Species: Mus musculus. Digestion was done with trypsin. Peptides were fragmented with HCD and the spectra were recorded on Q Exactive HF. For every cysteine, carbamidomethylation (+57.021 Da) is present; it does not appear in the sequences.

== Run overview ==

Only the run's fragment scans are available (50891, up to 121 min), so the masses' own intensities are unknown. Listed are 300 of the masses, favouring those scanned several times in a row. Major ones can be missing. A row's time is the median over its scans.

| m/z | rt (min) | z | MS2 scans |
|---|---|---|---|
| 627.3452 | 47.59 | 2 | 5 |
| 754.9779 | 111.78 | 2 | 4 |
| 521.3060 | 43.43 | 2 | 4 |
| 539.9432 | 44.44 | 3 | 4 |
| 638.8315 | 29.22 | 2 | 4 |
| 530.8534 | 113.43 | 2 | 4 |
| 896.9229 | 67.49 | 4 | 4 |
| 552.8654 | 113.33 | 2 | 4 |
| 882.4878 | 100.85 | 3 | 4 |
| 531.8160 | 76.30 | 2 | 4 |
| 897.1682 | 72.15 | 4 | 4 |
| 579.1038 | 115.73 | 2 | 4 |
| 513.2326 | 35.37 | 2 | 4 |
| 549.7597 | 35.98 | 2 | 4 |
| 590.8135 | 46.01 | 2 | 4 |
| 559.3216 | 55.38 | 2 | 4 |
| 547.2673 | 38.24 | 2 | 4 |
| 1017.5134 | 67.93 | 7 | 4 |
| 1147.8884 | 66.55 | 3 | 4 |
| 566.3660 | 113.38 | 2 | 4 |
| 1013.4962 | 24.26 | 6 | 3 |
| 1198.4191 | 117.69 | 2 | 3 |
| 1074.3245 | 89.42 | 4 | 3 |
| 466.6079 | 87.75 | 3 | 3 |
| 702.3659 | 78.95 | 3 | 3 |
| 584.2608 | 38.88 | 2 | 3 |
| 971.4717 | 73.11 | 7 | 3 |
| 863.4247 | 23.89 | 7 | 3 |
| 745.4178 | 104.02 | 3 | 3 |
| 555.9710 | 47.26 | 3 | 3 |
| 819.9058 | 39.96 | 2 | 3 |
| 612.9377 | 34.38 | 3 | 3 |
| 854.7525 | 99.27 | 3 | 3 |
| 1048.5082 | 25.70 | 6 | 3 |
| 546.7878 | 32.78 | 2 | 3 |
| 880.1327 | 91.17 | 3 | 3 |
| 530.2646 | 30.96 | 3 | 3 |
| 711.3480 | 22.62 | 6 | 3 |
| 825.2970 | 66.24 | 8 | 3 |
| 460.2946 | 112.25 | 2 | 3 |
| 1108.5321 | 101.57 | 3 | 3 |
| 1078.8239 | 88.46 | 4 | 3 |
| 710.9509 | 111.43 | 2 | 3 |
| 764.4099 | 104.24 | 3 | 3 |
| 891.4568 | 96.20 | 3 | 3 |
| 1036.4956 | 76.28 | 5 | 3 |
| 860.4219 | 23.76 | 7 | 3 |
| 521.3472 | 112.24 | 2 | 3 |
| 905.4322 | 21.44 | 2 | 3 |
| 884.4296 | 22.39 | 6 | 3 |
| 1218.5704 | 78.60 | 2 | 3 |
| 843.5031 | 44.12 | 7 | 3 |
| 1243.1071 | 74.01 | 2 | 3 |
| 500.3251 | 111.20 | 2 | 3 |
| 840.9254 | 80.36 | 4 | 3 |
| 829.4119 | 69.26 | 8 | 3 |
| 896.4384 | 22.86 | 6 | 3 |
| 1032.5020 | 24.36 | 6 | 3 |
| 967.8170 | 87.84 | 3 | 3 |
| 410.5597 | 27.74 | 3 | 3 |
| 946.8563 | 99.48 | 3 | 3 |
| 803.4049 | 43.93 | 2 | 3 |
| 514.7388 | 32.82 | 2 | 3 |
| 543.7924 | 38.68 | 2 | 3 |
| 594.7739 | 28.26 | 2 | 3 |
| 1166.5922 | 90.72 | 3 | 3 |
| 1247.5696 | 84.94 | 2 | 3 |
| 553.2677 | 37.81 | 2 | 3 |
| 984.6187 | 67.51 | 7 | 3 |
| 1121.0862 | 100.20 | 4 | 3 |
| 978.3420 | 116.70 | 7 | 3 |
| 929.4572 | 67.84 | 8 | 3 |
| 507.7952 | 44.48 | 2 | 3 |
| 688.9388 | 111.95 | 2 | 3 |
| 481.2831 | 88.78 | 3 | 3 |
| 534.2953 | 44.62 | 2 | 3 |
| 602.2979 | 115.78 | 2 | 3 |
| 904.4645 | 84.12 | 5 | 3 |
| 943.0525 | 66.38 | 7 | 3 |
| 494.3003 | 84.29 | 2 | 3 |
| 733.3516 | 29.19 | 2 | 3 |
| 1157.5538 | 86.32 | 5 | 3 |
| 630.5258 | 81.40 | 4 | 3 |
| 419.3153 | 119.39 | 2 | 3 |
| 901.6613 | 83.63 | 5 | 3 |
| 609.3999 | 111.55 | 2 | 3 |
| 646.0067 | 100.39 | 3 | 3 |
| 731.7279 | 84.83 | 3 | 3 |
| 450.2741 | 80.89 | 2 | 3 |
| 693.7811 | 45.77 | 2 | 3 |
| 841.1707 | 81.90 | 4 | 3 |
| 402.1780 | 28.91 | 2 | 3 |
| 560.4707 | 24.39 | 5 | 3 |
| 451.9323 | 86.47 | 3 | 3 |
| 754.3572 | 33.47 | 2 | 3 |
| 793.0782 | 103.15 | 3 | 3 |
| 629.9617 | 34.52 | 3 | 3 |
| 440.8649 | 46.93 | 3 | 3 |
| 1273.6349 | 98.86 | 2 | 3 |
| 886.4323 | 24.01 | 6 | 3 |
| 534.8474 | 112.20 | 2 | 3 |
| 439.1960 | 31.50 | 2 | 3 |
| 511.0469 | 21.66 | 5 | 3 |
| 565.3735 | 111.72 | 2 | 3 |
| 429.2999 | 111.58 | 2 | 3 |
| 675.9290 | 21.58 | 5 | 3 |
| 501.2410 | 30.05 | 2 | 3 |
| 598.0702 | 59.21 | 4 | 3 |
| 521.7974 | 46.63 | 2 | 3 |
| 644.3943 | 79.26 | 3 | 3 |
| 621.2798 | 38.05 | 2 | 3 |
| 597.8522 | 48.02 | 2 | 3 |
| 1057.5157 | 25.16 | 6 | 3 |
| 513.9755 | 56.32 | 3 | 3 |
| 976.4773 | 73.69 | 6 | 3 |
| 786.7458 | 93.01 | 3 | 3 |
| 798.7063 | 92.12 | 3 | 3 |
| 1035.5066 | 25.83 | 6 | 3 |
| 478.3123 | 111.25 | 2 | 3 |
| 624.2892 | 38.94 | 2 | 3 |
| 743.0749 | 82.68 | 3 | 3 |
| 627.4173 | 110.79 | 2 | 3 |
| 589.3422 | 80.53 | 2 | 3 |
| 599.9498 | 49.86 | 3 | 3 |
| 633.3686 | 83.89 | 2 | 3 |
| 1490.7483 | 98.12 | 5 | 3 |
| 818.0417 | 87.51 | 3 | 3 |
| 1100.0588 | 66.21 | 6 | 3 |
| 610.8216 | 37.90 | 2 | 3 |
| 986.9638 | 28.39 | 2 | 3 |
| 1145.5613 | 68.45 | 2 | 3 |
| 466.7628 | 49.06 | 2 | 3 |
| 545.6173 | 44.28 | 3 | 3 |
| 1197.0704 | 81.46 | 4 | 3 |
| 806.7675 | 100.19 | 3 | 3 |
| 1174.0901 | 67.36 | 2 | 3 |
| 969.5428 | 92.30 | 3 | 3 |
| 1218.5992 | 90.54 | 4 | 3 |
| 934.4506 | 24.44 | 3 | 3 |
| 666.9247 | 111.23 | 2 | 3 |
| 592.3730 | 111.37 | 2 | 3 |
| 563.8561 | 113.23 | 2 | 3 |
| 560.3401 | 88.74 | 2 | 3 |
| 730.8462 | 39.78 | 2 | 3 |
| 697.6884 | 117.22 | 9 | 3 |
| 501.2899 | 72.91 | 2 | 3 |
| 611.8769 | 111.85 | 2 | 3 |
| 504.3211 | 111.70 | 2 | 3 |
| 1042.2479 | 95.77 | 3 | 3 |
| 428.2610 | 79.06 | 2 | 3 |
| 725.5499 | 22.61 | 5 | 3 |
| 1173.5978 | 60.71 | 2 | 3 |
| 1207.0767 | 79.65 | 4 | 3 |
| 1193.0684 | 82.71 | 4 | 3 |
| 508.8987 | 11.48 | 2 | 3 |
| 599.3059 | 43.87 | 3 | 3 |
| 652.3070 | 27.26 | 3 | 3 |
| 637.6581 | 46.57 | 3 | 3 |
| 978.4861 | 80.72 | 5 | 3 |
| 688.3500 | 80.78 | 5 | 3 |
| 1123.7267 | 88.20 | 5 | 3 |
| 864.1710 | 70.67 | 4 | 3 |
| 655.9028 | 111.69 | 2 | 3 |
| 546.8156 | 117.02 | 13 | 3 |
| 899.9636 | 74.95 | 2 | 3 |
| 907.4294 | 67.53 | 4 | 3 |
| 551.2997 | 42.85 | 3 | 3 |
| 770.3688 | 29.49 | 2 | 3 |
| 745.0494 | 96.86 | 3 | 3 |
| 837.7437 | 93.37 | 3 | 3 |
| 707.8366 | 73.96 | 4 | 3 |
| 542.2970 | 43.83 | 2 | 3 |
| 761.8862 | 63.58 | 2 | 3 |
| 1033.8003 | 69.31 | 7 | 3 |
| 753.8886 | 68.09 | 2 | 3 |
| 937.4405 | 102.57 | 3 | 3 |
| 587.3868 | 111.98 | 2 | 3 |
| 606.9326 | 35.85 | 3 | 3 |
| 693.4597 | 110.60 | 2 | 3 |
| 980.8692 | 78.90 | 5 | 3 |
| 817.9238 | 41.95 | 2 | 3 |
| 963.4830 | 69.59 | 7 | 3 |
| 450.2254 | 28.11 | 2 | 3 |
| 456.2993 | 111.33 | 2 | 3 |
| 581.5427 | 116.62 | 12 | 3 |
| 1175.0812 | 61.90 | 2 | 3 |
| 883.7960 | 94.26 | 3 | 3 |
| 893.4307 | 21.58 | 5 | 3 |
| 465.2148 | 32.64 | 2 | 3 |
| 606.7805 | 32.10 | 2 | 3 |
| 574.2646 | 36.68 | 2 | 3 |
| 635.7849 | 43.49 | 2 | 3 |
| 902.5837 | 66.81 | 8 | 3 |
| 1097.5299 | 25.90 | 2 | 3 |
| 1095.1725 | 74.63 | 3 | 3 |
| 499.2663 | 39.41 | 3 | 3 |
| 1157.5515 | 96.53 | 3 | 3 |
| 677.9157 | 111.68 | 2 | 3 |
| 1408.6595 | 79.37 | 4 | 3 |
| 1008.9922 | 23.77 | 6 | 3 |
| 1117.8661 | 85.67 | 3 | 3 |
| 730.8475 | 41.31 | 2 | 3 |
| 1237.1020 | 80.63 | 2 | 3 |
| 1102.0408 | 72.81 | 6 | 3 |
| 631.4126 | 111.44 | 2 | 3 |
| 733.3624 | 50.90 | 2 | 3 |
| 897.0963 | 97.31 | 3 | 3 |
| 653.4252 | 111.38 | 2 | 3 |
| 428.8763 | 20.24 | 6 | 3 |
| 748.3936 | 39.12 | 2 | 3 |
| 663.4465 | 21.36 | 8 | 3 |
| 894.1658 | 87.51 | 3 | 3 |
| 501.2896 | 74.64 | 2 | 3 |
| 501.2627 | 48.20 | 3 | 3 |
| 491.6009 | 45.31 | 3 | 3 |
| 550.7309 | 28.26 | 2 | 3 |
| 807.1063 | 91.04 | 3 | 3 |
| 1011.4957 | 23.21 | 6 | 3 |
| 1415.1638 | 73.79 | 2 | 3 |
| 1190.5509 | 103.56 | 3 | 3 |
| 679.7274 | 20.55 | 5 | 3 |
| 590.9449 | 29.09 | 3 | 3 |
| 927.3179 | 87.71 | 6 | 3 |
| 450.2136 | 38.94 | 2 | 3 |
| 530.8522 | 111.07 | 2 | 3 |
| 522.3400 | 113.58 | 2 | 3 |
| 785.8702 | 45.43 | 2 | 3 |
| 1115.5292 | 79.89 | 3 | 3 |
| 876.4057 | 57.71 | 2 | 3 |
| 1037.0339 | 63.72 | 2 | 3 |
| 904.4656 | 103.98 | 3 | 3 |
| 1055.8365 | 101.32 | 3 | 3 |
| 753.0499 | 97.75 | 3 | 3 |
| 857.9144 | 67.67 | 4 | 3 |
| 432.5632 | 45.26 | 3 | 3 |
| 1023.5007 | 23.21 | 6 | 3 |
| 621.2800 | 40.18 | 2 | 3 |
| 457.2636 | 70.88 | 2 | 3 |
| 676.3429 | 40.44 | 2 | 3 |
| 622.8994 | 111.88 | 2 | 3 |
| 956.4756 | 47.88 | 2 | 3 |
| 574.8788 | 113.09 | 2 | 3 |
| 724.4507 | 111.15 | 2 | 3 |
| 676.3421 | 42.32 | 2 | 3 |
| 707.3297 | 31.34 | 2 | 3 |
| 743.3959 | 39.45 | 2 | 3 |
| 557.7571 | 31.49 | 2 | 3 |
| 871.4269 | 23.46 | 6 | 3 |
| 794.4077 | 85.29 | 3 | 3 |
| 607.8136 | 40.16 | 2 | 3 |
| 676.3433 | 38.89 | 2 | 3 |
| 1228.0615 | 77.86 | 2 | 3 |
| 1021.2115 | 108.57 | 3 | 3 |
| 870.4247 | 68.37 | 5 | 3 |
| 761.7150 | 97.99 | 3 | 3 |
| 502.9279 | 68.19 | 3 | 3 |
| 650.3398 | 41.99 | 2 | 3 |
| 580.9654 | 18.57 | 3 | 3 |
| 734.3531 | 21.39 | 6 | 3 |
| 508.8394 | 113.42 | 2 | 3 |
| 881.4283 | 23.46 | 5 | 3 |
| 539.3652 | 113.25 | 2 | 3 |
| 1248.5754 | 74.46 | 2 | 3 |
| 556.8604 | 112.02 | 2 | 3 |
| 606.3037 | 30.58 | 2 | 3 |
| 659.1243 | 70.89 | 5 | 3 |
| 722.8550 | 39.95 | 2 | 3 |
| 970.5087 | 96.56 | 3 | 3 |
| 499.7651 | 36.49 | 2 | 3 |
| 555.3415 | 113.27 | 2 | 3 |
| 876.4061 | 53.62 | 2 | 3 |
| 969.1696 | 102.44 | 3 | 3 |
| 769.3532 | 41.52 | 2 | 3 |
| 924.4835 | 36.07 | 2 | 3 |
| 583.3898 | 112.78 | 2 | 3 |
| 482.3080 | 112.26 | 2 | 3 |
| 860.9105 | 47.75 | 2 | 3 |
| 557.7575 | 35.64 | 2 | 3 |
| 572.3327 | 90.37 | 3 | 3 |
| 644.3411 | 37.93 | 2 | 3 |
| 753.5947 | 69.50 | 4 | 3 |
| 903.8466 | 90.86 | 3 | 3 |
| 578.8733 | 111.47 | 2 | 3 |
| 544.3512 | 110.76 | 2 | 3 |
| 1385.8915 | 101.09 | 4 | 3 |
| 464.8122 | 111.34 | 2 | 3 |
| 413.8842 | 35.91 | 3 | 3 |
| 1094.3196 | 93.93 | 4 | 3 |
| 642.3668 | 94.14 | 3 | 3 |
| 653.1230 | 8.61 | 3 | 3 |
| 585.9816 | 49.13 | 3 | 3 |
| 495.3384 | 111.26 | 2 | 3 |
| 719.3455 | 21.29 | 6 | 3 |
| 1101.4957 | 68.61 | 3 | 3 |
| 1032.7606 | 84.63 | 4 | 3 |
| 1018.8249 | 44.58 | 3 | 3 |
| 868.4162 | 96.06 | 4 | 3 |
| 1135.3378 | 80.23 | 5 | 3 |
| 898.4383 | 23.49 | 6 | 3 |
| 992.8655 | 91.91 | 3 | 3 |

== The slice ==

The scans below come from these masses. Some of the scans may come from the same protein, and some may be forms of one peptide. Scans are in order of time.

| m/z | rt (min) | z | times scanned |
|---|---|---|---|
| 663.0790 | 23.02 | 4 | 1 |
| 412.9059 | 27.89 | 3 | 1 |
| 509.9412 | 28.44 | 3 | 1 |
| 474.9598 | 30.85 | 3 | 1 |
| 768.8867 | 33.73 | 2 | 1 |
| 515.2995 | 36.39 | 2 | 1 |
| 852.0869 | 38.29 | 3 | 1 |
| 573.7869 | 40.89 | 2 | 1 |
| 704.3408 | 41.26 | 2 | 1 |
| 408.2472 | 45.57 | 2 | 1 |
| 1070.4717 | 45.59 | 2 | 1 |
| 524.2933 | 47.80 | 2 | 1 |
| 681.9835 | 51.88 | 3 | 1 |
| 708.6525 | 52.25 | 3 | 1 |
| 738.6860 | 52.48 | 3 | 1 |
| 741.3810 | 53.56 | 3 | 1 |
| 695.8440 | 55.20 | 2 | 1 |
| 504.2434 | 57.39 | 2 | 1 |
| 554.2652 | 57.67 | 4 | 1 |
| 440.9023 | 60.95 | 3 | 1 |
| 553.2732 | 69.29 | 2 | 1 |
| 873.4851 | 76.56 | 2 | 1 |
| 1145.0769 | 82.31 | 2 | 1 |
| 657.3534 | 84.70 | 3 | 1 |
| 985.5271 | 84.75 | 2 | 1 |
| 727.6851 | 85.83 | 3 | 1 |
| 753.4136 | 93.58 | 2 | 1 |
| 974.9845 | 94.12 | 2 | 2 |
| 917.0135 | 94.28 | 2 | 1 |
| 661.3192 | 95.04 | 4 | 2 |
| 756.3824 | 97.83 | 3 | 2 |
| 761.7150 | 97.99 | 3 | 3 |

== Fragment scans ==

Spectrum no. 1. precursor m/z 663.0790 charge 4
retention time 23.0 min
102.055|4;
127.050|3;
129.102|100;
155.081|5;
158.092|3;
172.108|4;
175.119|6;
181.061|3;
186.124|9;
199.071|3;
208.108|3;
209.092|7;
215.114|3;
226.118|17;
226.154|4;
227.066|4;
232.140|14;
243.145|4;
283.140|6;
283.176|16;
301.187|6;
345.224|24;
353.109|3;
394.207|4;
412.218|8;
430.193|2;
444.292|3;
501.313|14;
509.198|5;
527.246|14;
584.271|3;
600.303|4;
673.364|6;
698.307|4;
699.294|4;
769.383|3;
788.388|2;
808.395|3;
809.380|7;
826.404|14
Marked peaks: no assignments
Rank 1: not identified

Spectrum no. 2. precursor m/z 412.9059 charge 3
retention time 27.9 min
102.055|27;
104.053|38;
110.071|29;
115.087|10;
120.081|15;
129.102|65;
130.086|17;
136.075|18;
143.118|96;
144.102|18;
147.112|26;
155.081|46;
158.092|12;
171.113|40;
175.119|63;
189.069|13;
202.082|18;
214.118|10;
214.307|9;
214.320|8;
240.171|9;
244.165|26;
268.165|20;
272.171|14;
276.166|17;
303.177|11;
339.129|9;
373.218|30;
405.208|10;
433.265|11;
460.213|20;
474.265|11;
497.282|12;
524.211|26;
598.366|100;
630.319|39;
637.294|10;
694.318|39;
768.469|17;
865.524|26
Marked peaks: 598.37 y5, 143.12 a2, 175.12 y1, 171.11 b2, 865.52 y8, 268.17 PGL internal, 768.47 y7, 272.17 y2, 158.09 y1-NH3, 433.27 y8++, 474.27 b10-H2O++
Rank 1: AVSNPGLPTKPR
Conf.: near certain, 98%
Could also be: none in contention
Source protein: Protein SPT2 homolog (Spty2d1, Q68FG3)

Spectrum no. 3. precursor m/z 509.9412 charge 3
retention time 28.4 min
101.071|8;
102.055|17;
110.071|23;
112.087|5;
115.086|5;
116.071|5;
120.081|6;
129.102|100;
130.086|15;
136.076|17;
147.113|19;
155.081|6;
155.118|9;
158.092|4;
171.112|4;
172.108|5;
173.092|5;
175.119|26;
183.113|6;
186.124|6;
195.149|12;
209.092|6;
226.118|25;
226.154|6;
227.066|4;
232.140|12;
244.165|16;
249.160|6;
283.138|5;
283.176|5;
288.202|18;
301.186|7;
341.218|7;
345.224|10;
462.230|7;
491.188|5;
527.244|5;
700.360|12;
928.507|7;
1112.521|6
Marked peaks: 175.12 y1, 288.20 y2, 102.06 Imm-E, 700.36 y12++, 301.19 a3, 928.51 y8, 183.11 b2-NH3, 112.09 Imm-R-NH3, 158.09 y1-NH3
Rank 1: KAEDRPLTAEELR
Conf.: very likely, 90%
Could also be: none in contention
Source protein: Protein SPT2 homolog (Spty2d1, Q68FG3)

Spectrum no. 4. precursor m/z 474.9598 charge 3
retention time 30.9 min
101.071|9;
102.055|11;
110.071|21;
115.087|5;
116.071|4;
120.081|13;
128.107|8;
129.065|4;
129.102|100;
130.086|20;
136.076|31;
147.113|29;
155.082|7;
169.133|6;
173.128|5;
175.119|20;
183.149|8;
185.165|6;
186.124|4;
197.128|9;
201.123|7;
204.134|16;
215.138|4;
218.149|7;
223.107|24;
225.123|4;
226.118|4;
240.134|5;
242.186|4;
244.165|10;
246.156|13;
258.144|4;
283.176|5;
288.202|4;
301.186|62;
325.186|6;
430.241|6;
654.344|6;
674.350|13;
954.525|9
Marked peaks: 129.10 y1-H2O, 301.19 y3, 147.11 y1, 130.09 y1-NH3, 204.13 y2, 954.53 y9, 101.07 Imm-Q, 325.19 PVQ internal, 654.34 PVQLTD internal, 283.18 y3-H2O, 186.12 y2-H2O
Rank 1: KVLKPVQLTDPGK
Conf.: very likely, 90%
Could also be: none in contention
Source protein: RNA 3'-terminal phosphate cyclase-like protein (Rcl1, Q9JJT0)

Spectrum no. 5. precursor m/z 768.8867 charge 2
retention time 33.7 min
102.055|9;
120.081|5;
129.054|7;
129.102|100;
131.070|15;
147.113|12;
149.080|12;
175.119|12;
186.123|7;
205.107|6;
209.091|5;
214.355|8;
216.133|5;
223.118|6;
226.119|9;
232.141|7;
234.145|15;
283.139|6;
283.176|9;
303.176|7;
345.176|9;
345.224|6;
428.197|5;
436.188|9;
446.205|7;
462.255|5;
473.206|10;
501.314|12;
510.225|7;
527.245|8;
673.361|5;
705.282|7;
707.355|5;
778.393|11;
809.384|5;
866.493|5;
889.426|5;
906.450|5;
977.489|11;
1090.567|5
Marked peaks: 129.10 y1-H2O, 234.15 y2, 147.11 y1, 977.49 y10, 778.39 y8, 345.18 y3-H2O, 102.06 Imm-E, 446.21 b4, 462.26 y4, 428.20 b4-H2O, 216.13 y2-H2O, 707.36 y7, 889.43 y9-NH3, 1090.57 y11, 906.45 y9
Rank 1: KAMDLAQAGSTVESK selected as M+1
Conf.: near certain, 99%
Could also be: none in contention
Source protein: RRP12-like protein (Rrp12, Q6P5B0)

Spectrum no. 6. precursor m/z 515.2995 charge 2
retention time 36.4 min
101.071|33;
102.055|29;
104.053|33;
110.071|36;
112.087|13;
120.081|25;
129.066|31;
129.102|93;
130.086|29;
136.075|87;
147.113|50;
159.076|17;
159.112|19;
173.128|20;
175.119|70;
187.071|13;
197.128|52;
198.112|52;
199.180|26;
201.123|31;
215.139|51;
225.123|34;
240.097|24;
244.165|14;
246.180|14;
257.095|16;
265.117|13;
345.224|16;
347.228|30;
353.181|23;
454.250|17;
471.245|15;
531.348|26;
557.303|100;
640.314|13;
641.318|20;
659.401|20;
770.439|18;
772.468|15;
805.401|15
Marked peaks: 129.10 y1-H2O, 215.14 a2, 147.11 y1, 225.12 b2-H2O, 101.07 Imm-Q, 347.23 y3, 102.06 a1, 130.09 y1-NH3, 531.35 y5, 353.18 b3-H2O, 659.40 y6, 770.44 y7-NH3, 246.18 y2
Rank 1: ELQQALTVK
Conf.: near certain, 99%
Could also be: none in contention
Source protein: Structural maintenance of chromosomes protein 5 (Smc5, Q8CG46)

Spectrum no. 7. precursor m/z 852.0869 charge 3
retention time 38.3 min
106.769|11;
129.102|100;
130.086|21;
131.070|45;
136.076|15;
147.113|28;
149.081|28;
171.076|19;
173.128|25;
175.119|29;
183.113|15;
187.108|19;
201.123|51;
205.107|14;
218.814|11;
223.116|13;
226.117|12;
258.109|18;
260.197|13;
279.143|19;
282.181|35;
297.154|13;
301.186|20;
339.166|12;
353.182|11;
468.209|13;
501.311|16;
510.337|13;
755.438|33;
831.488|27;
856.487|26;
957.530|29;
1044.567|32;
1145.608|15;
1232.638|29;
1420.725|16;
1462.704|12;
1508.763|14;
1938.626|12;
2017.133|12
Marked peaks: 129.10 y1-H2O, 201.12 b2, 282.18 b3-H2O, 755.44 y7, 1044.57 y10, 957.53 y9, 1232.64 y12, 147.11 y1, 856.49 y8, 173.13 a2, 130.09 y1-NH3, 187.11 SV internal, 258.11 EGA internal, 1420.73 y14, 1145.61 y11, 183.11 b2-H2O, 510.34 y4, 260.20 y2
Rank 1: ISVSTEGANTSSSTSTSTTGTSHLIK
Conf.: very likely, 90%
Could also be: none in contention
Source protein: Pro-neuregulin-1, membrane-bound isoform (Nrg1, Q6DR98)

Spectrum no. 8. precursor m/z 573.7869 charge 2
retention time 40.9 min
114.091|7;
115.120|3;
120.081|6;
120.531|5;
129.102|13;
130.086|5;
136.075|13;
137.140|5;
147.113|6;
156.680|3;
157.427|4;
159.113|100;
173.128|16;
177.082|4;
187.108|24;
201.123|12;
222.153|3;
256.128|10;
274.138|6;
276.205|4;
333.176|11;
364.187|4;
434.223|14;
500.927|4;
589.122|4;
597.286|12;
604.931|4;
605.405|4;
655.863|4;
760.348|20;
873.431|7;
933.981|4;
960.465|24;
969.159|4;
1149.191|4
Marked peaks: 159.11 a2, 960.47 y8, 187.11 b2, 760.35 y6, 173.13 SL-CO internal, 434.22 y4, 136.08 Imm-Y, 129.10 y1-H2O, 201.12 SL internal, 597.29 y5, 333.18 y3, 256.13 b3-H2O, 873.43 y7, 274.14 b3, 147.11 y1, 130.09 y1-NH3, 364.19 SLY internal
Rank 1: SVSLYYTGEK
Conf.: near certain, 99%
Could also be: none in contention
Source protein: Nucleolin (Ncl, P09405)

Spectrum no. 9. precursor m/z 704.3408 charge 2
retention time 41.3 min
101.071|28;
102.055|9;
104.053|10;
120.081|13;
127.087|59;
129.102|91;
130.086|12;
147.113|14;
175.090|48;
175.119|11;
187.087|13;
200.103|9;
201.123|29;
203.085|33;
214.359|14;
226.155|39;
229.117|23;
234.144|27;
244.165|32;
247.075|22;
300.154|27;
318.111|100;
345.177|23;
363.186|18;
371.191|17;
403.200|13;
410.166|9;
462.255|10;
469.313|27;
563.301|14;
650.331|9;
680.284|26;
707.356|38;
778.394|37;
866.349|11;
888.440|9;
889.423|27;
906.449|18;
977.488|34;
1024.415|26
Marked peaks: 318.11 b3, 129.10 y1-H2O, 175.09 a2, 707.36 y7, 778.39 y8, 977.49 y10, 203.09 b2, 201.12 TV internal, 101.07 Imm-Q, 234.14 y2, 300.15 DLA internal, 889.42 y9-NH3, 229.12 DL internal, 345.18 y3-H2O, 247.08 MD internal, 906.45 y9, 363.19 y3, 563.30 y5, 147.11 y1, 130.09 y1-NH3, 462.26 y4, 104.05 Imm-M, 650.33 y6, 200.10 AQ internal, 102.06 Imm-E, 888.44 y9-H2O
Rank 1: AMDLAQAGSTVESK
Conf.: near certain, 99%
Could also be: none in contention
Source protein: RRP12-like protein (Rrp12, Q6P5B0)

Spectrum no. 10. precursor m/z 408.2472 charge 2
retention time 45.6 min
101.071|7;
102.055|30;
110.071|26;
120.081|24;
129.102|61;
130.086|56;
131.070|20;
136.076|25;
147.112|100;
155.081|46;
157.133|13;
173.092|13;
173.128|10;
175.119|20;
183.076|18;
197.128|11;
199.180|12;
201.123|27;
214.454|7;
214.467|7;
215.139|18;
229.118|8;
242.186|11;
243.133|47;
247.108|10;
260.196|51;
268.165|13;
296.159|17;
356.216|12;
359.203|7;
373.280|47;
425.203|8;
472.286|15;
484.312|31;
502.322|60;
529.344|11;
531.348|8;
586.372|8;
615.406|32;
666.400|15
Marked peaks: 147.11 y1, 129.10 y1-H2O, 502.32 y4, 130.09 y1-NH3, 260.20 y2, 243.13 LE internal, 373.28 y3, 615.41 y5, 484.31 y4-H2O, 102.06 a1, 183.08 b2-H2O, 215.14 LE-CO internal, 296.16 b3-H2O, 173.09 a2, 356.22 LEL internal, 242.19 y2-H2O, 425.20 b4-H2O
Rank 1: EALELLK
Conf.: very likely, 90%
Could also be: none in contention
Source protein: Alpha-enolase (Eno1, P17182) (or a close relative)

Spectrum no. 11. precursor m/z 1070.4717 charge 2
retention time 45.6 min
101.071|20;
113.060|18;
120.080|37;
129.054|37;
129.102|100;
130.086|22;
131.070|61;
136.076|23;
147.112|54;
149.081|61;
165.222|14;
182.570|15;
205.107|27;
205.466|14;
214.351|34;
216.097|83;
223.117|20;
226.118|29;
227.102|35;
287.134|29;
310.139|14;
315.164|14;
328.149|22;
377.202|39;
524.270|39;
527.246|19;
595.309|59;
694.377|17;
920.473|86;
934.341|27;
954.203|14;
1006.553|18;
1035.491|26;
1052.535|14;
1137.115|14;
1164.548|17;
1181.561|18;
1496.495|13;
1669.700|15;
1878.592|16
Marked peaks: 129.10 y1-H2O, 920.47 y8, 216.10 b2, 595.31 y5, 147.11 y1, 377.20 y3, 524.27 y4, 120.08 Imm-F, 287.13 b3, 1035.49 y9, 328.15 PET internal, 130.09 y1-NH3, 101.07 Imm-Q, 694.38 y6, 310.14 PET-H2O internal
Rank 1: SQAPETTM[Oxidation]DQDPEVAFTEK
Conf.: near certain, 99%
Could also be: none in contention
Source protein: RRP12-like protein (Rrp12, Q6P5B0)

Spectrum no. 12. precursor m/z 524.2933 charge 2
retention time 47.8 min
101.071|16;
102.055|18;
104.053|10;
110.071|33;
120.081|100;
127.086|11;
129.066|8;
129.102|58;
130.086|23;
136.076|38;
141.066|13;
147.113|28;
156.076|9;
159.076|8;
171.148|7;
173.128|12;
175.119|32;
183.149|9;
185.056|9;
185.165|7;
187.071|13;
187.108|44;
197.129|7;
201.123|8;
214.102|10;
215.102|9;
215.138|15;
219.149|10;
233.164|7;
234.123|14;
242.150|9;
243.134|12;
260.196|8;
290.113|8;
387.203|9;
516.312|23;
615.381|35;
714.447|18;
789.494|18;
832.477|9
Marked peaks: 120.08 Imm-F, 615.38 y4, 175.12 y1, 516.31 y3, 102.06 a1, 714.45 y5, 187.07 b2, 159.08 a2
Rank 1: EGFVVK[Glutaryl]VR
Conf.: very likely, 90%
Could also be: none in contention
Source protein: Heterogeneous nuclear ribonucleoprotein H (Hnrnph1, O35737) (or a close relative)

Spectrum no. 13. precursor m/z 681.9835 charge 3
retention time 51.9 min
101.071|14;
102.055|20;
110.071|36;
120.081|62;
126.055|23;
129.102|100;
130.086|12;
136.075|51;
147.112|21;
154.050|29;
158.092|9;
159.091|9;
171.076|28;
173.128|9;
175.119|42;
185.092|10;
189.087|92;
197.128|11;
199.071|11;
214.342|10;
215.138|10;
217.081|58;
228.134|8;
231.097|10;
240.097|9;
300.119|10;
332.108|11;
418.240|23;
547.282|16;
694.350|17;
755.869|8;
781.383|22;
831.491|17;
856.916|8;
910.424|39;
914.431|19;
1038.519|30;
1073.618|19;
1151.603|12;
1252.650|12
Marked peaks: 189.09 a2, 120.08 Imm-F, 217.08 b2, 175.12 y1, 910.42 y8, 1038.52 y9, 418.24 y4, 781.38 y7, 102.06 Imm-E, 914.43 y16++, 694.35 y6, 547.28 y5, 1151.60 y10, 1252.65 y11, 332.11 b3, 199.07 b2-H2O, 197.13 TL-H2O internal, 215.14 TL internal, 231.10 TE internal, 158.09 y1-NH3, 856.92 y15++, 755.87 y13++
Rank 1: SEDTTEETLKESFEGSVR
Conf.: near certain, 99%
Could also be: none in contention
Source protein: Nucleolin (Ncl, P09405)

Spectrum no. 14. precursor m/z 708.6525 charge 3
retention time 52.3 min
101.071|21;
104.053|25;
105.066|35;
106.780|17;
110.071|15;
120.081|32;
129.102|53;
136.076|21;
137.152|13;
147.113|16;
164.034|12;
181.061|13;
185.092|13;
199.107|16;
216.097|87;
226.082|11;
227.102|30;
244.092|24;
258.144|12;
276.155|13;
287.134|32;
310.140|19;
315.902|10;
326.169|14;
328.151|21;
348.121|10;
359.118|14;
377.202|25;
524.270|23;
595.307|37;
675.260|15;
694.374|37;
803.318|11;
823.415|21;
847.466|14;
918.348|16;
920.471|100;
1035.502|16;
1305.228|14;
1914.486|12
Relative to scan 11, the neutral mass is about 15.99 Da lighter. The peaks in common include that scan's b3, y1, y3, y4, y5, y6, y8 and y9.
Marked peaks: 920.47 y8, 216.10 b2, 129.10 y1-H2O, 595.31 y5, 694.37 y6, 120.08 Imm-F, 287.13 b3, 227.10 PE internal, 377.20 y3, 104.05 Imm-M, 244.09 DQ internal, 524.27 y4, 328.15 PET internal, 101.07 Imm-Q, 823.42 y7, 310.14 PET-H2O internal, 1035.50 y9, 147.11 y1, 199.11 PE-CO internal, 675.26 PETTMD internal, 326.17 PEV internal, 359.12 DQD internal, 276.16 y2, 258.14 y2-H2O, 348.12 TMD internal
Rank 1: SQAPETTMDQDPEVAFTEK
Conf.: near certain, 99%
Could also be: none in contention
Source protein: RRP12-like protein (Rrp12, Q6P5B0)

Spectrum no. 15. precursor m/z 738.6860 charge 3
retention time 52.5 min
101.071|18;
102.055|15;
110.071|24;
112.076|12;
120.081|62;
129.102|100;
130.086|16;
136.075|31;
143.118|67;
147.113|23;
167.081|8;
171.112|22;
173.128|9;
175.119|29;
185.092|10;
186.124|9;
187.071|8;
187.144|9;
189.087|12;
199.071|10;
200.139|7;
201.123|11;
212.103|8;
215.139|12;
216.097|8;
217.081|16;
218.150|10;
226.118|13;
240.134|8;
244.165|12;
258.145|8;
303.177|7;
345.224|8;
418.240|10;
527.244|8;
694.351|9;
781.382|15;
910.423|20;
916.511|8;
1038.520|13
Compared with scan 13, this peptide measures about 170.11 Da heavier. The peaks in common include scan 13's y1, y4, y6, y7, y8 and y9.
Marked peaks: 143.12 a2, 120.08 Imm-F, 175.12 y1, 171.11 b2, 910.42 y8, 781.38 y7, 102.06 Imm-E, 1038.52 y9, 418.24 y4, 694.35 y6, 240.13 b3-H2O, 258.15 b3
Rank 1: GLSEDTTEETLKESFEGSVR
Conf.: very likely, 90%
Could also be: none in contention
Source protein: Nucleolin (Ncl, P09405)

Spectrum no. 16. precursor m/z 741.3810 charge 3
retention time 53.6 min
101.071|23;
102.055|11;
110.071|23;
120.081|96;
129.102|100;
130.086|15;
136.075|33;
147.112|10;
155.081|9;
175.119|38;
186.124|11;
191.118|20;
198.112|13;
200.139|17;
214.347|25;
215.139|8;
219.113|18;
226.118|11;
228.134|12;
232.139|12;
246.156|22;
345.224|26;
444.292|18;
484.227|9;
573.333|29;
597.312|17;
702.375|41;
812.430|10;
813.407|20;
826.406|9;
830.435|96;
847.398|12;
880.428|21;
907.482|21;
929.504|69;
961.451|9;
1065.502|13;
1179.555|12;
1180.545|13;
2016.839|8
Marked peaks: 120.08 Imm-F, 830.44 y7, 929.50 y8, 702.38 y6, 175.12 y1, 573.33 y5, 345.22 y3, 110.07 Imm-H, 101.07 Imm-Q, 246.16 y2, 880.43 b9, 191.12 a2, 813.41 y7-NH3, 444.29 y4, 219.11 b2, 597.31 b6, 200.14 NL-CO internal, 1065.50 b11, 1179.56 b12, 228.13 NL internal, 102.06 Imm-E, 812.43 y7-H2O, 484.23 b5, 155.08 GP internal
Rank 1: FAGAHLGPEGQNLVQEEVVAR selected as M+1
Conf.: very likely, 90%
Could also be: none in contention
Source protein: tRNA-dihydrouridine(47) synthase [NAD(P)(+)]-like (Dus3l, Q91XI1)

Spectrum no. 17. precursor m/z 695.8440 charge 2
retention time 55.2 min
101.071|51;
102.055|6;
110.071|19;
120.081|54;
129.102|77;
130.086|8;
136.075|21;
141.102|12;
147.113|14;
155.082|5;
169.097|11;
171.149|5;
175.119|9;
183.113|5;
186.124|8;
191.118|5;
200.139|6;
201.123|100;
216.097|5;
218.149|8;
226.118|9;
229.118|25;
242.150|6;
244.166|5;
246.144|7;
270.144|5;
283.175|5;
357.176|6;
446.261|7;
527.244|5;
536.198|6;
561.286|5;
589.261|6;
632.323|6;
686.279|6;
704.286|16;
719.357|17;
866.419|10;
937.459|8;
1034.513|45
Marked peaks: 201.12 a2, 129.10 y1-H2O, 120.08 Imm-F, 101.07 Imm-Q, 1034.51 y10, 229.12 b2, 719.36 y7, 147.11 y1, 141.10 PA-CO internal, 169.10 PA internal, 866.42 y8, 226.12 QP internal, 218.15 y2, 937.46 y9, 130.09 y1-NH3, 446.26 y4, 632.32 y6, 357.18 b3, 589.26 PAFSAD internal, 200.14 y2-H2O, 242.15 IQ internal, 561.29 y5
Rank 1: DIQPAFSADDIAK
Conf.: near certain, 99%
Could also be: none in contention
Source protein: DNA replication licensing factor MCM3 (Mcm3, P25206)

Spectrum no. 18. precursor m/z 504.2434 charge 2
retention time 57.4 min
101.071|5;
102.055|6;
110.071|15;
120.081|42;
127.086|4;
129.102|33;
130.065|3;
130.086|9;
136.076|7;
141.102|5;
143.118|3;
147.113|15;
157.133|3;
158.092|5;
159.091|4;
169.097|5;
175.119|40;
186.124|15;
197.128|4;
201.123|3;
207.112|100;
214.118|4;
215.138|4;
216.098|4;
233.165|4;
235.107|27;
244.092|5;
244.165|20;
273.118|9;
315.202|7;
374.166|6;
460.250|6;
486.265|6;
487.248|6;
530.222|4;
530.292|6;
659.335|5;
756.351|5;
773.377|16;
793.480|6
Marked peaks: 175.12 y1, 273.12 y2-NH3, 374.17 y3-NH3, 486.27 b4, 102.06 Imm-E, 158.09 y1-NH3
Rank 1: KLDEMTDR
Conf.: toss-up, 55%
Could also be: none in contention
Source protein: Probable ATP-dependent RNA helicase DDX23 (Ddx23, D3Z0M9), if the peptide is right

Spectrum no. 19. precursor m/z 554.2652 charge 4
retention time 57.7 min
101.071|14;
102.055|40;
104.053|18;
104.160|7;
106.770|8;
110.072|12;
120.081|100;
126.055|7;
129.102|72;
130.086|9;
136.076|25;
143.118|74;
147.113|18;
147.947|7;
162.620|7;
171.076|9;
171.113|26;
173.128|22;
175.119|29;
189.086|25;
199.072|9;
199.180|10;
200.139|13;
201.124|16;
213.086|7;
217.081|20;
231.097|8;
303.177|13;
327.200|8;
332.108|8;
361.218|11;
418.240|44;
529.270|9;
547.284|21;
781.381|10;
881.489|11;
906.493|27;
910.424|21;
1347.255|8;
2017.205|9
The same neutral mass as scan 15, in a different charge state, but 5 min later. Recurring here: scan 15's b2, y1, y4, y7 and y8.
Marked peaks: 120.08 Imm-F, 143.12 a2, 418.24 y4, 102.06 Imm-E, 175.12 y1, 171.11 b2, 189.09 SE-CO internal, 173.13 LS-CO internal, 910.42 y8, 547.28 y5, 217.08 SE internal, 201.12 LS internal, 361.22 y3, 781.38 y7, 199.07 SE-H2O internal, 529.27 y5-H2O, 231.10 TE internal, 332.11 SED internal, 213.09 TE-H2O internal
Rank 1: GLSEDTTEETLKESFEGSVR
Conf.: very likely, 90%
Could also be: none in contention
Source protein: Nucleolin (Ncl, P09405)

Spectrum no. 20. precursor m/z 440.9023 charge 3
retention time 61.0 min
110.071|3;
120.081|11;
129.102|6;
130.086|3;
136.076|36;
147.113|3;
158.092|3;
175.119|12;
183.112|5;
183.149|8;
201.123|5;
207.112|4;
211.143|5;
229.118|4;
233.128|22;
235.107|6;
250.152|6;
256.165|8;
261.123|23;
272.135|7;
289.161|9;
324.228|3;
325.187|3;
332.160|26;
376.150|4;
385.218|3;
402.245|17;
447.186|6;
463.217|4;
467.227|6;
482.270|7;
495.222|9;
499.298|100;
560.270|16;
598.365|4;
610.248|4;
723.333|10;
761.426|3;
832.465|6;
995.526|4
Marked peaks: 499.30 y4, 136.08 Imm-Y, 332.16 PYA internal, 261.12 PY internal, 233.13 PY-CO internal, 402.25 y3, 560.27 b5, 175.12 y1, 723.33 b6, 495.22 PYAY internal, 289.16 y2, 183.15 PL-CO internal, 272.14 y2-NH3, 482.27 y4-NH3, 832.47 y7, 447.19 DPYA internal, 250.15 y4++, 235.11 YA internal, 211.14 PL internal, 201.12 a2, 598.37 y5, 229.12 b2, 207.11 YA-CO internal, 995.53 y8, 376.15 DPY internal, 761.43 y6, 325.19 PLN internal, 158.09 y1-NH3, 385.22 y3-NH3
Rank 1: LDPYAYVPLNR
Conf.: near certain, 99%
Could also be: none in contention
Source protein: RRP12-like protein (Rrp12, Q6P5B0)

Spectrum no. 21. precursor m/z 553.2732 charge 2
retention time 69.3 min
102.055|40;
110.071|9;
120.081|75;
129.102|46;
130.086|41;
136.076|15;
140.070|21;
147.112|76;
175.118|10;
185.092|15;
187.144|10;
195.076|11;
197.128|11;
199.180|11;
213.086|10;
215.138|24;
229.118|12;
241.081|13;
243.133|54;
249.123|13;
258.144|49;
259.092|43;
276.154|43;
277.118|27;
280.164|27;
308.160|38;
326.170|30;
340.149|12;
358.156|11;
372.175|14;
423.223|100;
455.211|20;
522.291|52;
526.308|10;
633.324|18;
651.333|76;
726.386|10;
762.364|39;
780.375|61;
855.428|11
Marked peaks: 423.22 y3, 651.33 y5, 147.11 y1, 120.08 Imm-F, 780.38 y6, 243.13 LE internal, 522.29 y4, 258.14 y2-H2O, 129.10 y1-H2O, 259.09 EE internal, 276.15 y2, 130.09 y1-NH3, 102.06 a1, 762.36 y6-H2O, 308.16 b3-H2O, 326.17 b3, 277.12 FE internal, 215.14 LE-CO internal, 455.21 b4, 633.32 y5-H2O, 185.09 a2, 372.18 LEE internal, 241.08 EE-H2O internal, 249.12 FE-CO internal, 229.12 EV internal, 195.08 b2-H2O, 197.13 T[Dehydrated]L internal, 213.09 b2
Rank 1: ET[Dehydrated]LEEVFEK
Conf.: likely, 65%
Could also be: E[Dehydrated]TLEEVFEK, long shot, 25%
Source protein: Nucleolin (Ncl, P09405)

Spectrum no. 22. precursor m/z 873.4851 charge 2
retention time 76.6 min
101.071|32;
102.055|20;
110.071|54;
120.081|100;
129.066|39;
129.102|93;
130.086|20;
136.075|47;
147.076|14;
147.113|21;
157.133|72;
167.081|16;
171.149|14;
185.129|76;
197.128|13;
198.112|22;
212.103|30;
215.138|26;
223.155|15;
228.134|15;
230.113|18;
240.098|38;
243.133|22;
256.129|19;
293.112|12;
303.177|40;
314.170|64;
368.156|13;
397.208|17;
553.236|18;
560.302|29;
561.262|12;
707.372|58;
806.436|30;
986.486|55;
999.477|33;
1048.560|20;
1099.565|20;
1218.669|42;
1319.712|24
Marked peaks: 120.08 Imm-F, 129.10 y1-H2O, 185.13 b2, 157.13 a2, 314.17 b3, 707.37 y6, 1218.67 y10, 806.44 y7, 560.30 y5, 215.14 LT internal, 1319.71 y11, 243.13 LE internal, 147.11 y1, 130.09 y1-NH3, 102.06 Imm-E, 1048.56 y8, 197.13 LT-H2O internal
Rank 1: ALELTGLK[Glutaryl]VFGNEIK
Conf.: very likely, 90%
Could also be: none in contention
Source protein: Nucleolin (Ncl, P09405)

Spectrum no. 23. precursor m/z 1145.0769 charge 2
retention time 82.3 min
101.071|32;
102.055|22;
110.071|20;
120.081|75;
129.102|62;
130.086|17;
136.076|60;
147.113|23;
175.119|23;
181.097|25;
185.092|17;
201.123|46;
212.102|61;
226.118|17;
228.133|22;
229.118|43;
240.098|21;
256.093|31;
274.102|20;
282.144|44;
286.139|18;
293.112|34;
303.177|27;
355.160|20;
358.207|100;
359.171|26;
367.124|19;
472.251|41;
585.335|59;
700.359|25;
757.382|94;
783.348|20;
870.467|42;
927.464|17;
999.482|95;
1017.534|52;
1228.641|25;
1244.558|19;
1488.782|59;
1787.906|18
Marked peaks: 358.21 y3, 757.38 y7, 120.08 Imm-F, 129.10 y1-H2O, 212.10 NP internal, 1488.78 y13, 585.34 y5, 1017.53 y9, 201.12 a2, 229.12 b2, 870.47 y8, 472.25 y4, 256.09 EGS-H2O internal, 359.17 PFN internal, 700.36 y6, 147.11 y1, 102.06 Imm-E, 228.13 NL internal, 783.35 b8-H2O, 355.16 b4-H2O, 274.10 EGS internal, 286.14 b3, 130.09 y1-NH3
Rank 1: VEGSEPTTPFNLFIGN[Deamidated]LNPNK
Conf.: near certain, 99%
Could also be: none in contention
Source protein: Nucleolin (Ncl, P09405)

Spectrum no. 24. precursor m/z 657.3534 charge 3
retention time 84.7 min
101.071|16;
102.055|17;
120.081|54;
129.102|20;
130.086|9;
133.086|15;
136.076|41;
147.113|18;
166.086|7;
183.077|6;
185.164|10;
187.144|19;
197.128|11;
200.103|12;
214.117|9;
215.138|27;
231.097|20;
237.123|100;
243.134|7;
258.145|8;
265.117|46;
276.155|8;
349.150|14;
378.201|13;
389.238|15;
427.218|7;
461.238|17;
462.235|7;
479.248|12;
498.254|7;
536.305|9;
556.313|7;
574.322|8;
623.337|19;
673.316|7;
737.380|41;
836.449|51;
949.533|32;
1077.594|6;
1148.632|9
Marked peaks: 237.12 a2, 120.08 Imm-F, 836.45 y7, 265.12 b2, 737.38 y6, 136.08 Imm-Y, 949.53 y8, 215.14 LT internal, 231.10 TE internal, 129.10 y1-H2O, 187.14 LT-CO internal, 623.34 y5, 147.11 y1, 102.06 Imm-E, 461.24 b4-H2O, 101.07 Imm-Q, 389.24 y3, 349.15 NSF internal, 378.20 b3, 479.25 b4, 200.10 AQ internal, 197.13 LT-H2O internal, 536.31 y4, 1148.63 y10, 214.12 VN internal, 130.09 y1-NH3, 258.15 y2-H2O, 574.32 b5-H2O, 276.16 y2, 462.24 NSFL internal, 243.13 LE internal, 1077.59 y9
Rank 1: TYLTITEAQLVNSFLEK
Conf.: near certain, 99%
Could also be: none in contention
Source protein: RRP12-like protein (Rrp12, Q6P5B0)

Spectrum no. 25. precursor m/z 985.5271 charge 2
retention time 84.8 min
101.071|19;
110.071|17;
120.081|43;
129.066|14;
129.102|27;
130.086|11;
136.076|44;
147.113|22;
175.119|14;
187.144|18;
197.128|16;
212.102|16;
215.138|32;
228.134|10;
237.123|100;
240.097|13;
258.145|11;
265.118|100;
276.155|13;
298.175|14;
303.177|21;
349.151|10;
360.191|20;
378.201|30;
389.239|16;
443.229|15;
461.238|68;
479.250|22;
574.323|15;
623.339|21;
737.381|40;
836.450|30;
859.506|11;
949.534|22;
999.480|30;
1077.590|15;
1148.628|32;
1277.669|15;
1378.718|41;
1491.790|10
The same neutral mass as scan 24, at another charge and at about the same time. The peaks in common include scan 24's y2, y3, y5, y6, y7, y8, y9 and y10.
Marked peaks: 237.12 a2, 265.12 b2, 461.24 b4-H2O, 136.08 Imm-Y, 120.08 Imm-F, 1378.72 y12, 737.38 y6, 215.14 LT internal, 1148.63 y10, 378.20 b3, 836.45 y7, 129.10 y1-H2O, 147.11 y1, 949.53 y8, 479.25 b4, 623.34 y5, 360.19 b3-H2O, 101.07 Imm-Q, 187.14 LT-CO internal, 197.13 LT-H2O internal, 389.24 y3, 574.32 b5-H2O, 1277.67 y11, 1077.59 y9, 276.16 y2, 258.15 y2-H2O, 130.09 y1-NH3, 1491.79 y13, 349.15 NSF internal
Rank 1: TYLTITEAQLVNSFLEK
Conf.: near certain, 99%
Could also be: none in contention
Source protein: RRP12-like protein (Rrp12, Q6P5B0)

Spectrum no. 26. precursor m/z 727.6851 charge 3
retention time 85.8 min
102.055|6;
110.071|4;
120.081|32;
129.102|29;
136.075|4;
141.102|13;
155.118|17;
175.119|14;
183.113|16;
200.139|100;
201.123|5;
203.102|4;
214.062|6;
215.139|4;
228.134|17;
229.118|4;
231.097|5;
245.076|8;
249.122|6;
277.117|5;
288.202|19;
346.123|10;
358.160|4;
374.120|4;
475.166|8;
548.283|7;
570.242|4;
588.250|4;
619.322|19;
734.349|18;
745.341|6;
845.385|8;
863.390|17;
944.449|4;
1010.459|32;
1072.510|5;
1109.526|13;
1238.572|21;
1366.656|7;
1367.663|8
Marked peaks: 200.14 a2, 1010.46 y8, 120.08 Imm-F, 1238.57 y10, 619.32 y5, 288.20 y2, 734.35 y6, 228.13 b2, 863.39 y7, 175.12 y1, 1109.53 y9, 346.12 TED internal, 475.17 TEDE internal, 245.08 ED internal, 845.39 y7-H2O, 1367.66 y11 iso1, 1366.66 y11, 548.28 y4, 102.06 Imm-E, 249.12 FE-CO internal, 1072.51 b9, 201.12 EV-CO internal, 277.12 FE internal, 231.10 TE internal, 203.10 TE-CO internal, 229.12 EV internal, 358.16 DEL internal, 215.14 IT internal, 374.12 EDE internal
Rank 1: NITEDELKEVFEDAMEIR
Conf.: near certain, 99%
Could also be: none in contention
Source protein: Nucleolin (Ncl, P09405)

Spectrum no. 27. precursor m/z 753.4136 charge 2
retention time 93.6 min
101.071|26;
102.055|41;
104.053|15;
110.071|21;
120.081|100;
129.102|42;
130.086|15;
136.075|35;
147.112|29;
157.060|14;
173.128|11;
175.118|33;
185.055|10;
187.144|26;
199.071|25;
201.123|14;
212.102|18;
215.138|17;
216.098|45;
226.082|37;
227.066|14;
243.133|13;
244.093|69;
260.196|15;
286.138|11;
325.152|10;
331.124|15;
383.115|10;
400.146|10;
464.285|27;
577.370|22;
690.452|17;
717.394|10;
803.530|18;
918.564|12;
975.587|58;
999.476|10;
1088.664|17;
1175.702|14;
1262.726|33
Marked peaks: 120.08 Imm-F, 244.09 b2, 975.59 y9, 216.10 a2, 129.10 y1-H2O, 102.06 Imm-E, 226.08 b2-H2O, 1262.73 y12, 147.11 y1, 464.29 y4, 577.37 y5, 803.53 y7, 1088.66 y10, 690.45 y6, 130.09 y1-NH3, 331.12 b3, 260.20 y2, 201.12 SL internal, 227.07 b2-NH3, 1175.70 y11, 918.56 y8, 286.14 LGD internal, 173.13 SL-CO internal, 400.15 b4-H2O
Rank 1: NESSLGDLLLGFLK
Conf.: near certain, 99%
Could also be: none in contention
Source protein: Poly(A) RNA polymerase GLD2 (Tent2, Q91YI6)

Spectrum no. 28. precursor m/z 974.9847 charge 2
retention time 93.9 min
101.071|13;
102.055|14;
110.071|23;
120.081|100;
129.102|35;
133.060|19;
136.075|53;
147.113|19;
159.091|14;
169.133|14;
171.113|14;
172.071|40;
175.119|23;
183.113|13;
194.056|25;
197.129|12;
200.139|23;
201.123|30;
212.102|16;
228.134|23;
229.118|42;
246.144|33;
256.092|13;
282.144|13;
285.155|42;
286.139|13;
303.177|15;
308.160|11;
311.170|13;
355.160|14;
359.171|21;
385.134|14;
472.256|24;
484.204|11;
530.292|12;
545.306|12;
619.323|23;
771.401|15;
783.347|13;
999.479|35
Relative to scan 23, this peptide measures about 340.18 Da lighter. The peaks in common include that scan's b2 and b3. Moved by the same mass: that scan's y8 to 530.29 (y5 here).
Marked peaks: 120.08 Imm-F, 285.16 IGN internal, 229.12 b2, 246.14 y2, 201.12 a2, 472.26 PFNL internal, 228.13 y2-H2O, 619.32 PFNLF internal, 359.17 PFN internal, 133.06 y1, 355.16 b4-H2O, 102.06 Imm-E, 286.14 b3, 783.35 b8-H2O, 530.29 y5, 484.20 b5-H2O
Rank 1: VEGSEPTTPFNLFIGNLN
Conf.: very likely, 90%
Could also be: none in contention
Source protein: Nucleolin (Ncl, P09405)

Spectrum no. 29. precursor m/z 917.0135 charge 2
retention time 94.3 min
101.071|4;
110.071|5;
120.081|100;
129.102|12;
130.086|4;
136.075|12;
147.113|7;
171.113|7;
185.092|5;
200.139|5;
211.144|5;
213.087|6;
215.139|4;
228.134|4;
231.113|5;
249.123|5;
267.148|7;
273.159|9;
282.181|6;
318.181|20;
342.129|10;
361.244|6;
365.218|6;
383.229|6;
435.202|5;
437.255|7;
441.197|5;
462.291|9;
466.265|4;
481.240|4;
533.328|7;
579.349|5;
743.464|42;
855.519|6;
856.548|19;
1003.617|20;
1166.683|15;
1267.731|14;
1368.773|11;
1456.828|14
Marked peaks: 120.08 Imm-F, 743.46 y7, 1003.62 y9, 318.18 b3, 856.55 y8, 1166.68 y10, 1267.73 y11, 129.10 y1-H2O, 136.08 Imm-Y, 1368.77 y12, 462.29 y4, 147.11 y1, 171.11 b2, 533.33 y5, 282.18 PLA internal, 361.24 y3, 383.23 PLAT internal, 249.12 FT internal, 231.11 FT-H2O internal, 211.14 LP internal, 130.09 y1-NH3, 215.14 TL internal
Rank 1: LGFFTTYFLPLATTLK
Conf.: near certain, 99%
Could also be: none in contention
Source protein: RRP12-like protein (Rrp12, Q6P5B0)

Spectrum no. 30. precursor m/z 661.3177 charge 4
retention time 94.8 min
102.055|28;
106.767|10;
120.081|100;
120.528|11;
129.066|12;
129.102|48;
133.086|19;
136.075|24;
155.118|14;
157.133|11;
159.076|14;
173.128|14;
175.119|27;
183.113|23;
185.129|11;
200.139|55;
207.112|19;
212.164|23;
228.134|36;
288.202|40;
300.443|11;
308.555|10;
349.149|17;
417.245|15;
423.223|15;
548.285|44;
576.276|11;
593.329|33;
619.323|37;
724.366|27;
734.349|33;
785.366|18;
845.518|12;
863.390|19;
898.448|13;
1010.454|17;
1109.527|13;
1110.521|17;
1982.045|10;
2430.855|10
Relative to scan 26, this peptide measures about 461.21 Da heavier. Shared peaks include scan 26's y1, y2, y4, y5, y6, y7, y8 and y9.
Marked peaks: 120.08 Imm-F, 200.14 a2, 548.29 y4, 288.20 y2, 619.32 y5, 228.13 b2, 734.35 y6, 102.06 Imm-E, 175.12 y1, 863.39 y7, 1010.45 y8, 1110.52 y9 iso1, 349.15 SFN internal, 417.25 y3, 1109.53 y9, 576.28 b5
Rank 1: NLSFNITEDELKEVFEDAMEIR
Conf.: near certain, 99%
Could also be: none in contention
Source protein: Nucleolin (Ncl, P09405)
Probable second peptide in the scan: VPSTEAEALASSLMGLFEK, charge 3, m/z 660.67; its peaks: 423.22 y3, 593.33 y5, 724.37 y6, 785.37 b8, 898.45 b9

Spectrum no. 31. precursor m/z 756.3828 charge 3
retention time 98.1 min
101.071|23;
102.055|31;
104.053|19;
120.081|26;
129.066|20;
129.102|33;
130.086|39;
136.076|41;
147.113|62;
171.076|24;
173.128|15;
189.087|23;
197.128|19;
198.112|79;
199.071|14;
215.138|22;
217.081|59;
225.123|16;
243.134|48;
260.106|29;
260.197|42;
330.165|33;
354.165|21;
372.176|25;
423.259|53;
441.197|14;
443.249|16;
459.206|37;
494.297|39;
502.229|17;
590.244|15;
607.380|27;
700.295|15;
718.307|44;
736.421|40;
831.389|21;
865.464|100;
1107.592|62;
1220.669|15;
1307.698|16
Marked peaks: 147.11 y1, 1107.59 y9, 217.08 b2, 243.13 LE internal, 718.31 b6, 136.08 Imm-Y, 130.09 y1-NH3, 459.21 b4, 129.10 y1-H2O, 330.17 b3, 102.06 Imm-E, 260.11 MQ internal, 372.18 EEL internal, 189.09 a2, 101.07 Imm-Q, 215.14 LE-CO internal, 354.17 EEL-H2O internal, 831.39 b7, 104.05 Imm-M, 502.23 LEMQ internal, 225.12 LE-H2O internal, 443.25 IESL internal, 1307.70 y11, 1220.67 y10, 700.30 b6-H2O, 590.24 b5, 441.20 b4-H2O, 199.07 b2-H2O
Rank 1: TDLEMQIESLNEELAYLKK
Conf.: near certain, 99%
Could also be: none in contention
Source protein: Keratin, type I cytoskeletal 13 (Krt13, P08730) (or a close relative), a common contaminant

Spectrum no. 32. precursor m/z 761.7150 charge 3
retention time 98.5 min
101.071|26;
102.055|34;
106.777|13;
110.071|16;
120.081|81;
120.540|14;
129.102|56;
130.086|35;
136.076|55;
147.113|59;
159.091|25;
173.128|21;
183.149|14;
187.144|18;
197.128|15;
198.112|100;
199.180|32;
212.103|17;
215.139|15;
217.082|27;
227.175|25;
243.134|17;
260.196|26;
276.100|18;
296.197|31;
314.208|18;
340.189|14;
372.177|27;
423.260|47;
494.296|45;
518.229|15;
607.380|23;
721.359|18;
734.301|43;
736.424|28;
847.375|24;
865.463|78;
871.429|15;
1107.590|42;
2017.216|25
Marked peaks: 865.46 y7, 147.11 y1, 129.10 y1-H2O, 136.08 Imm-Y, 423.26 y3, 494.30 y4, 130.09 y1-NH3, 102.06 Imm-E, 736.42 y6, 372.18 EEL internal, 260.20 y2, 101.07 Imm-Q, 607.38 y5, 518.23 LEM[Oxidation]Q internal
Rank 1: KTDLEM[Oxidation]QIESLNEELAYLK
Conf.: very likely, 90%
Could also be: none in contention
Source protein: Keratin, type I cytoskeletal 13 (Krt13, P08730) (or a close relative), a common contaminant

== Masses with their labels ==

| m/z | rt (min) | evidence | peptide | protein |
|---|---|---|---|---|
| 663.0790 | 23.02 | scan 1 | no label | - |
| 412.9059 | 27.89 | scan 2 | AVSNPGLPTKPR | Spty2d1 |
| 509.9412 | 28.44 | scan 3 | KAEDRPLTAEELR | Spty2d1 |
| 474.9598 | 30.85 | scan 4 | KVLKPVQLTDPGK | Rcl1 |
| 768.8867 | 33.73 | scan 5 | KAMDLAQAGSTVESK selected as M+1 | Rrp12 |
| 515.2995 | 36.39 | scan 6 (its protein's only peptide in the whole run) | ELQQALTVK | Smc5 (rests on one peptide) |
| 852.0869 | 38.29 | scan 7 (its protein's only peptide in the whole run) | ISVSTEGANTSSSTSTSTTGTSHLIK | Nrg1 (rests on one peptide) |
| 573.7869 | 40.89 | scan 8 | SVSLYYTGEK | Ncl |
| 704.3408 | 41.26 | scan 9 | AMDLAQAGSTVESK | Rrp12 |
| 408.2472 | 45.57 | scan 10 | EALELLK | Eno1 (or a close relative) |
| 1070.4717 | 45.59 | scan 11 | SQAPETTM[Oxidation]DQDPEVAFTEK | Rrp12 |
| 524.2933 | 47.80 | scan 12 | EGFVVK[Glutaryl]VR | Hnrnph1 (or a close relative) |
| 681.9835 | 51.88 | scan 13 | SEDTTEETLKESFEGSVR | Ncl |
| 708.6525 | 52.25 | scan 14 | SQAPETTMDQDPEVAFTEK | Rrp12 |
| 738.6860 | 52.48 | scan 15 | GLSEDTTEETLKESFEGSVR | Ncl |
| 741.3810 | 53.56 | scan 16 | FAGAHLGPEGQNLVQEEVVAR selected as M+1 | Dus3l |
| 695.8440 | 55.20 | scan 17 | DIQPAFSADDIAK | Mcm3 |
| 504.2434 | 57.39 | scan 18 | KLDEMTDR (uncertain) | Ddx23, if the peptide is right |
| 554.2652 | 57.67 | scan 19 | GLSEDTTEETLKESFEGSVR | Ncl |
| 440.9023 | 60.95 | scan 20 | LDPYAYVPLNR | Rrp12 |
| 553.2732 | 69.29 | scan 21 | ET[Dehydrated]LEEVFEK (site uncertain) | Ncl |
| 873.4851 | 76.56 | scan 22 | ALELTGLK[Glutaryl]VFGNEIK | Ncl |
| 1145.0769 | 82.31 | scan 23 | VEGSEPTTPFNLFIGN[Deamidated]LNPNK | Ncl |
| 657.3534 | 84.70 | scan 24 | TYLTITEAQLVNSFLEK | Rrp12 |
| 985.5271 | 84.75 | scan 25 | TYLTITEAQLVNSFLEK | Rrp12 |
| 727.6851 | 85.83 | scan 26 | NITEDELKEVFEDAMEIR | Ncl |
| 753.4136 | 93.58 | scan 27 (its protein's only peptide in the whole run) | NESSLGDLLLGFLK | Tent2 (rests on one peptide) |
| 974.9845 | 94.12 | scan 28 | VEGSEPTTPFNLFIGNLN | Ncl |
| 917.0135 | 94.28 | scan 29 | LGFFTTYFLPLATTLK | Rrp12 |
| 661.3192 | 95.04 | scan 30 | NLSFNITEDELKEVFEDAMEIR | Ncl |
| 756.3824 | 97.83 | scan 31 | TDLEMQIESLNEELAYLKK | Krt13 (or a close relative), a contaminant |
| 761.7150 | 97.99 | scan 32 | KTDLEM[Oxidation]QIESLNEELAYLK | Krt13 (or a close relative), a contaminant |

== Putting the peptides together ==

- Scans 2 and 3: 2 peptides of Protein SPT2 homolog (Spty2d1, Q68FG3). These scans cover residues 190-202 and 522-533 of its 682 residues.
- Scans 5, 9, 11, 14, 20, 24, 25 and 29: 6 peptides of RRP12-like protein (Rrp12, Q6P5B0). These scans cover residues 72-90, 583-598, 600-614, 720-736 and 1245-1255 of its 1295 residues.
- Scans 8, 13, 15, 19, 21, 22, 23, 26, 28 and 30: 9 peptides of Nucleolin (Ncl, P09405). These scans cover residues 300-320, 365-379, 401-422, 460-469, 501-509 and 575-594 of its 707 residues.
- Scans 31 and 32: 2 peptides of Keratin, type I cytoskeletal 13 (Krt13, P08730), a common contaminant. These scans cover residues 214-233 of its 437 residues.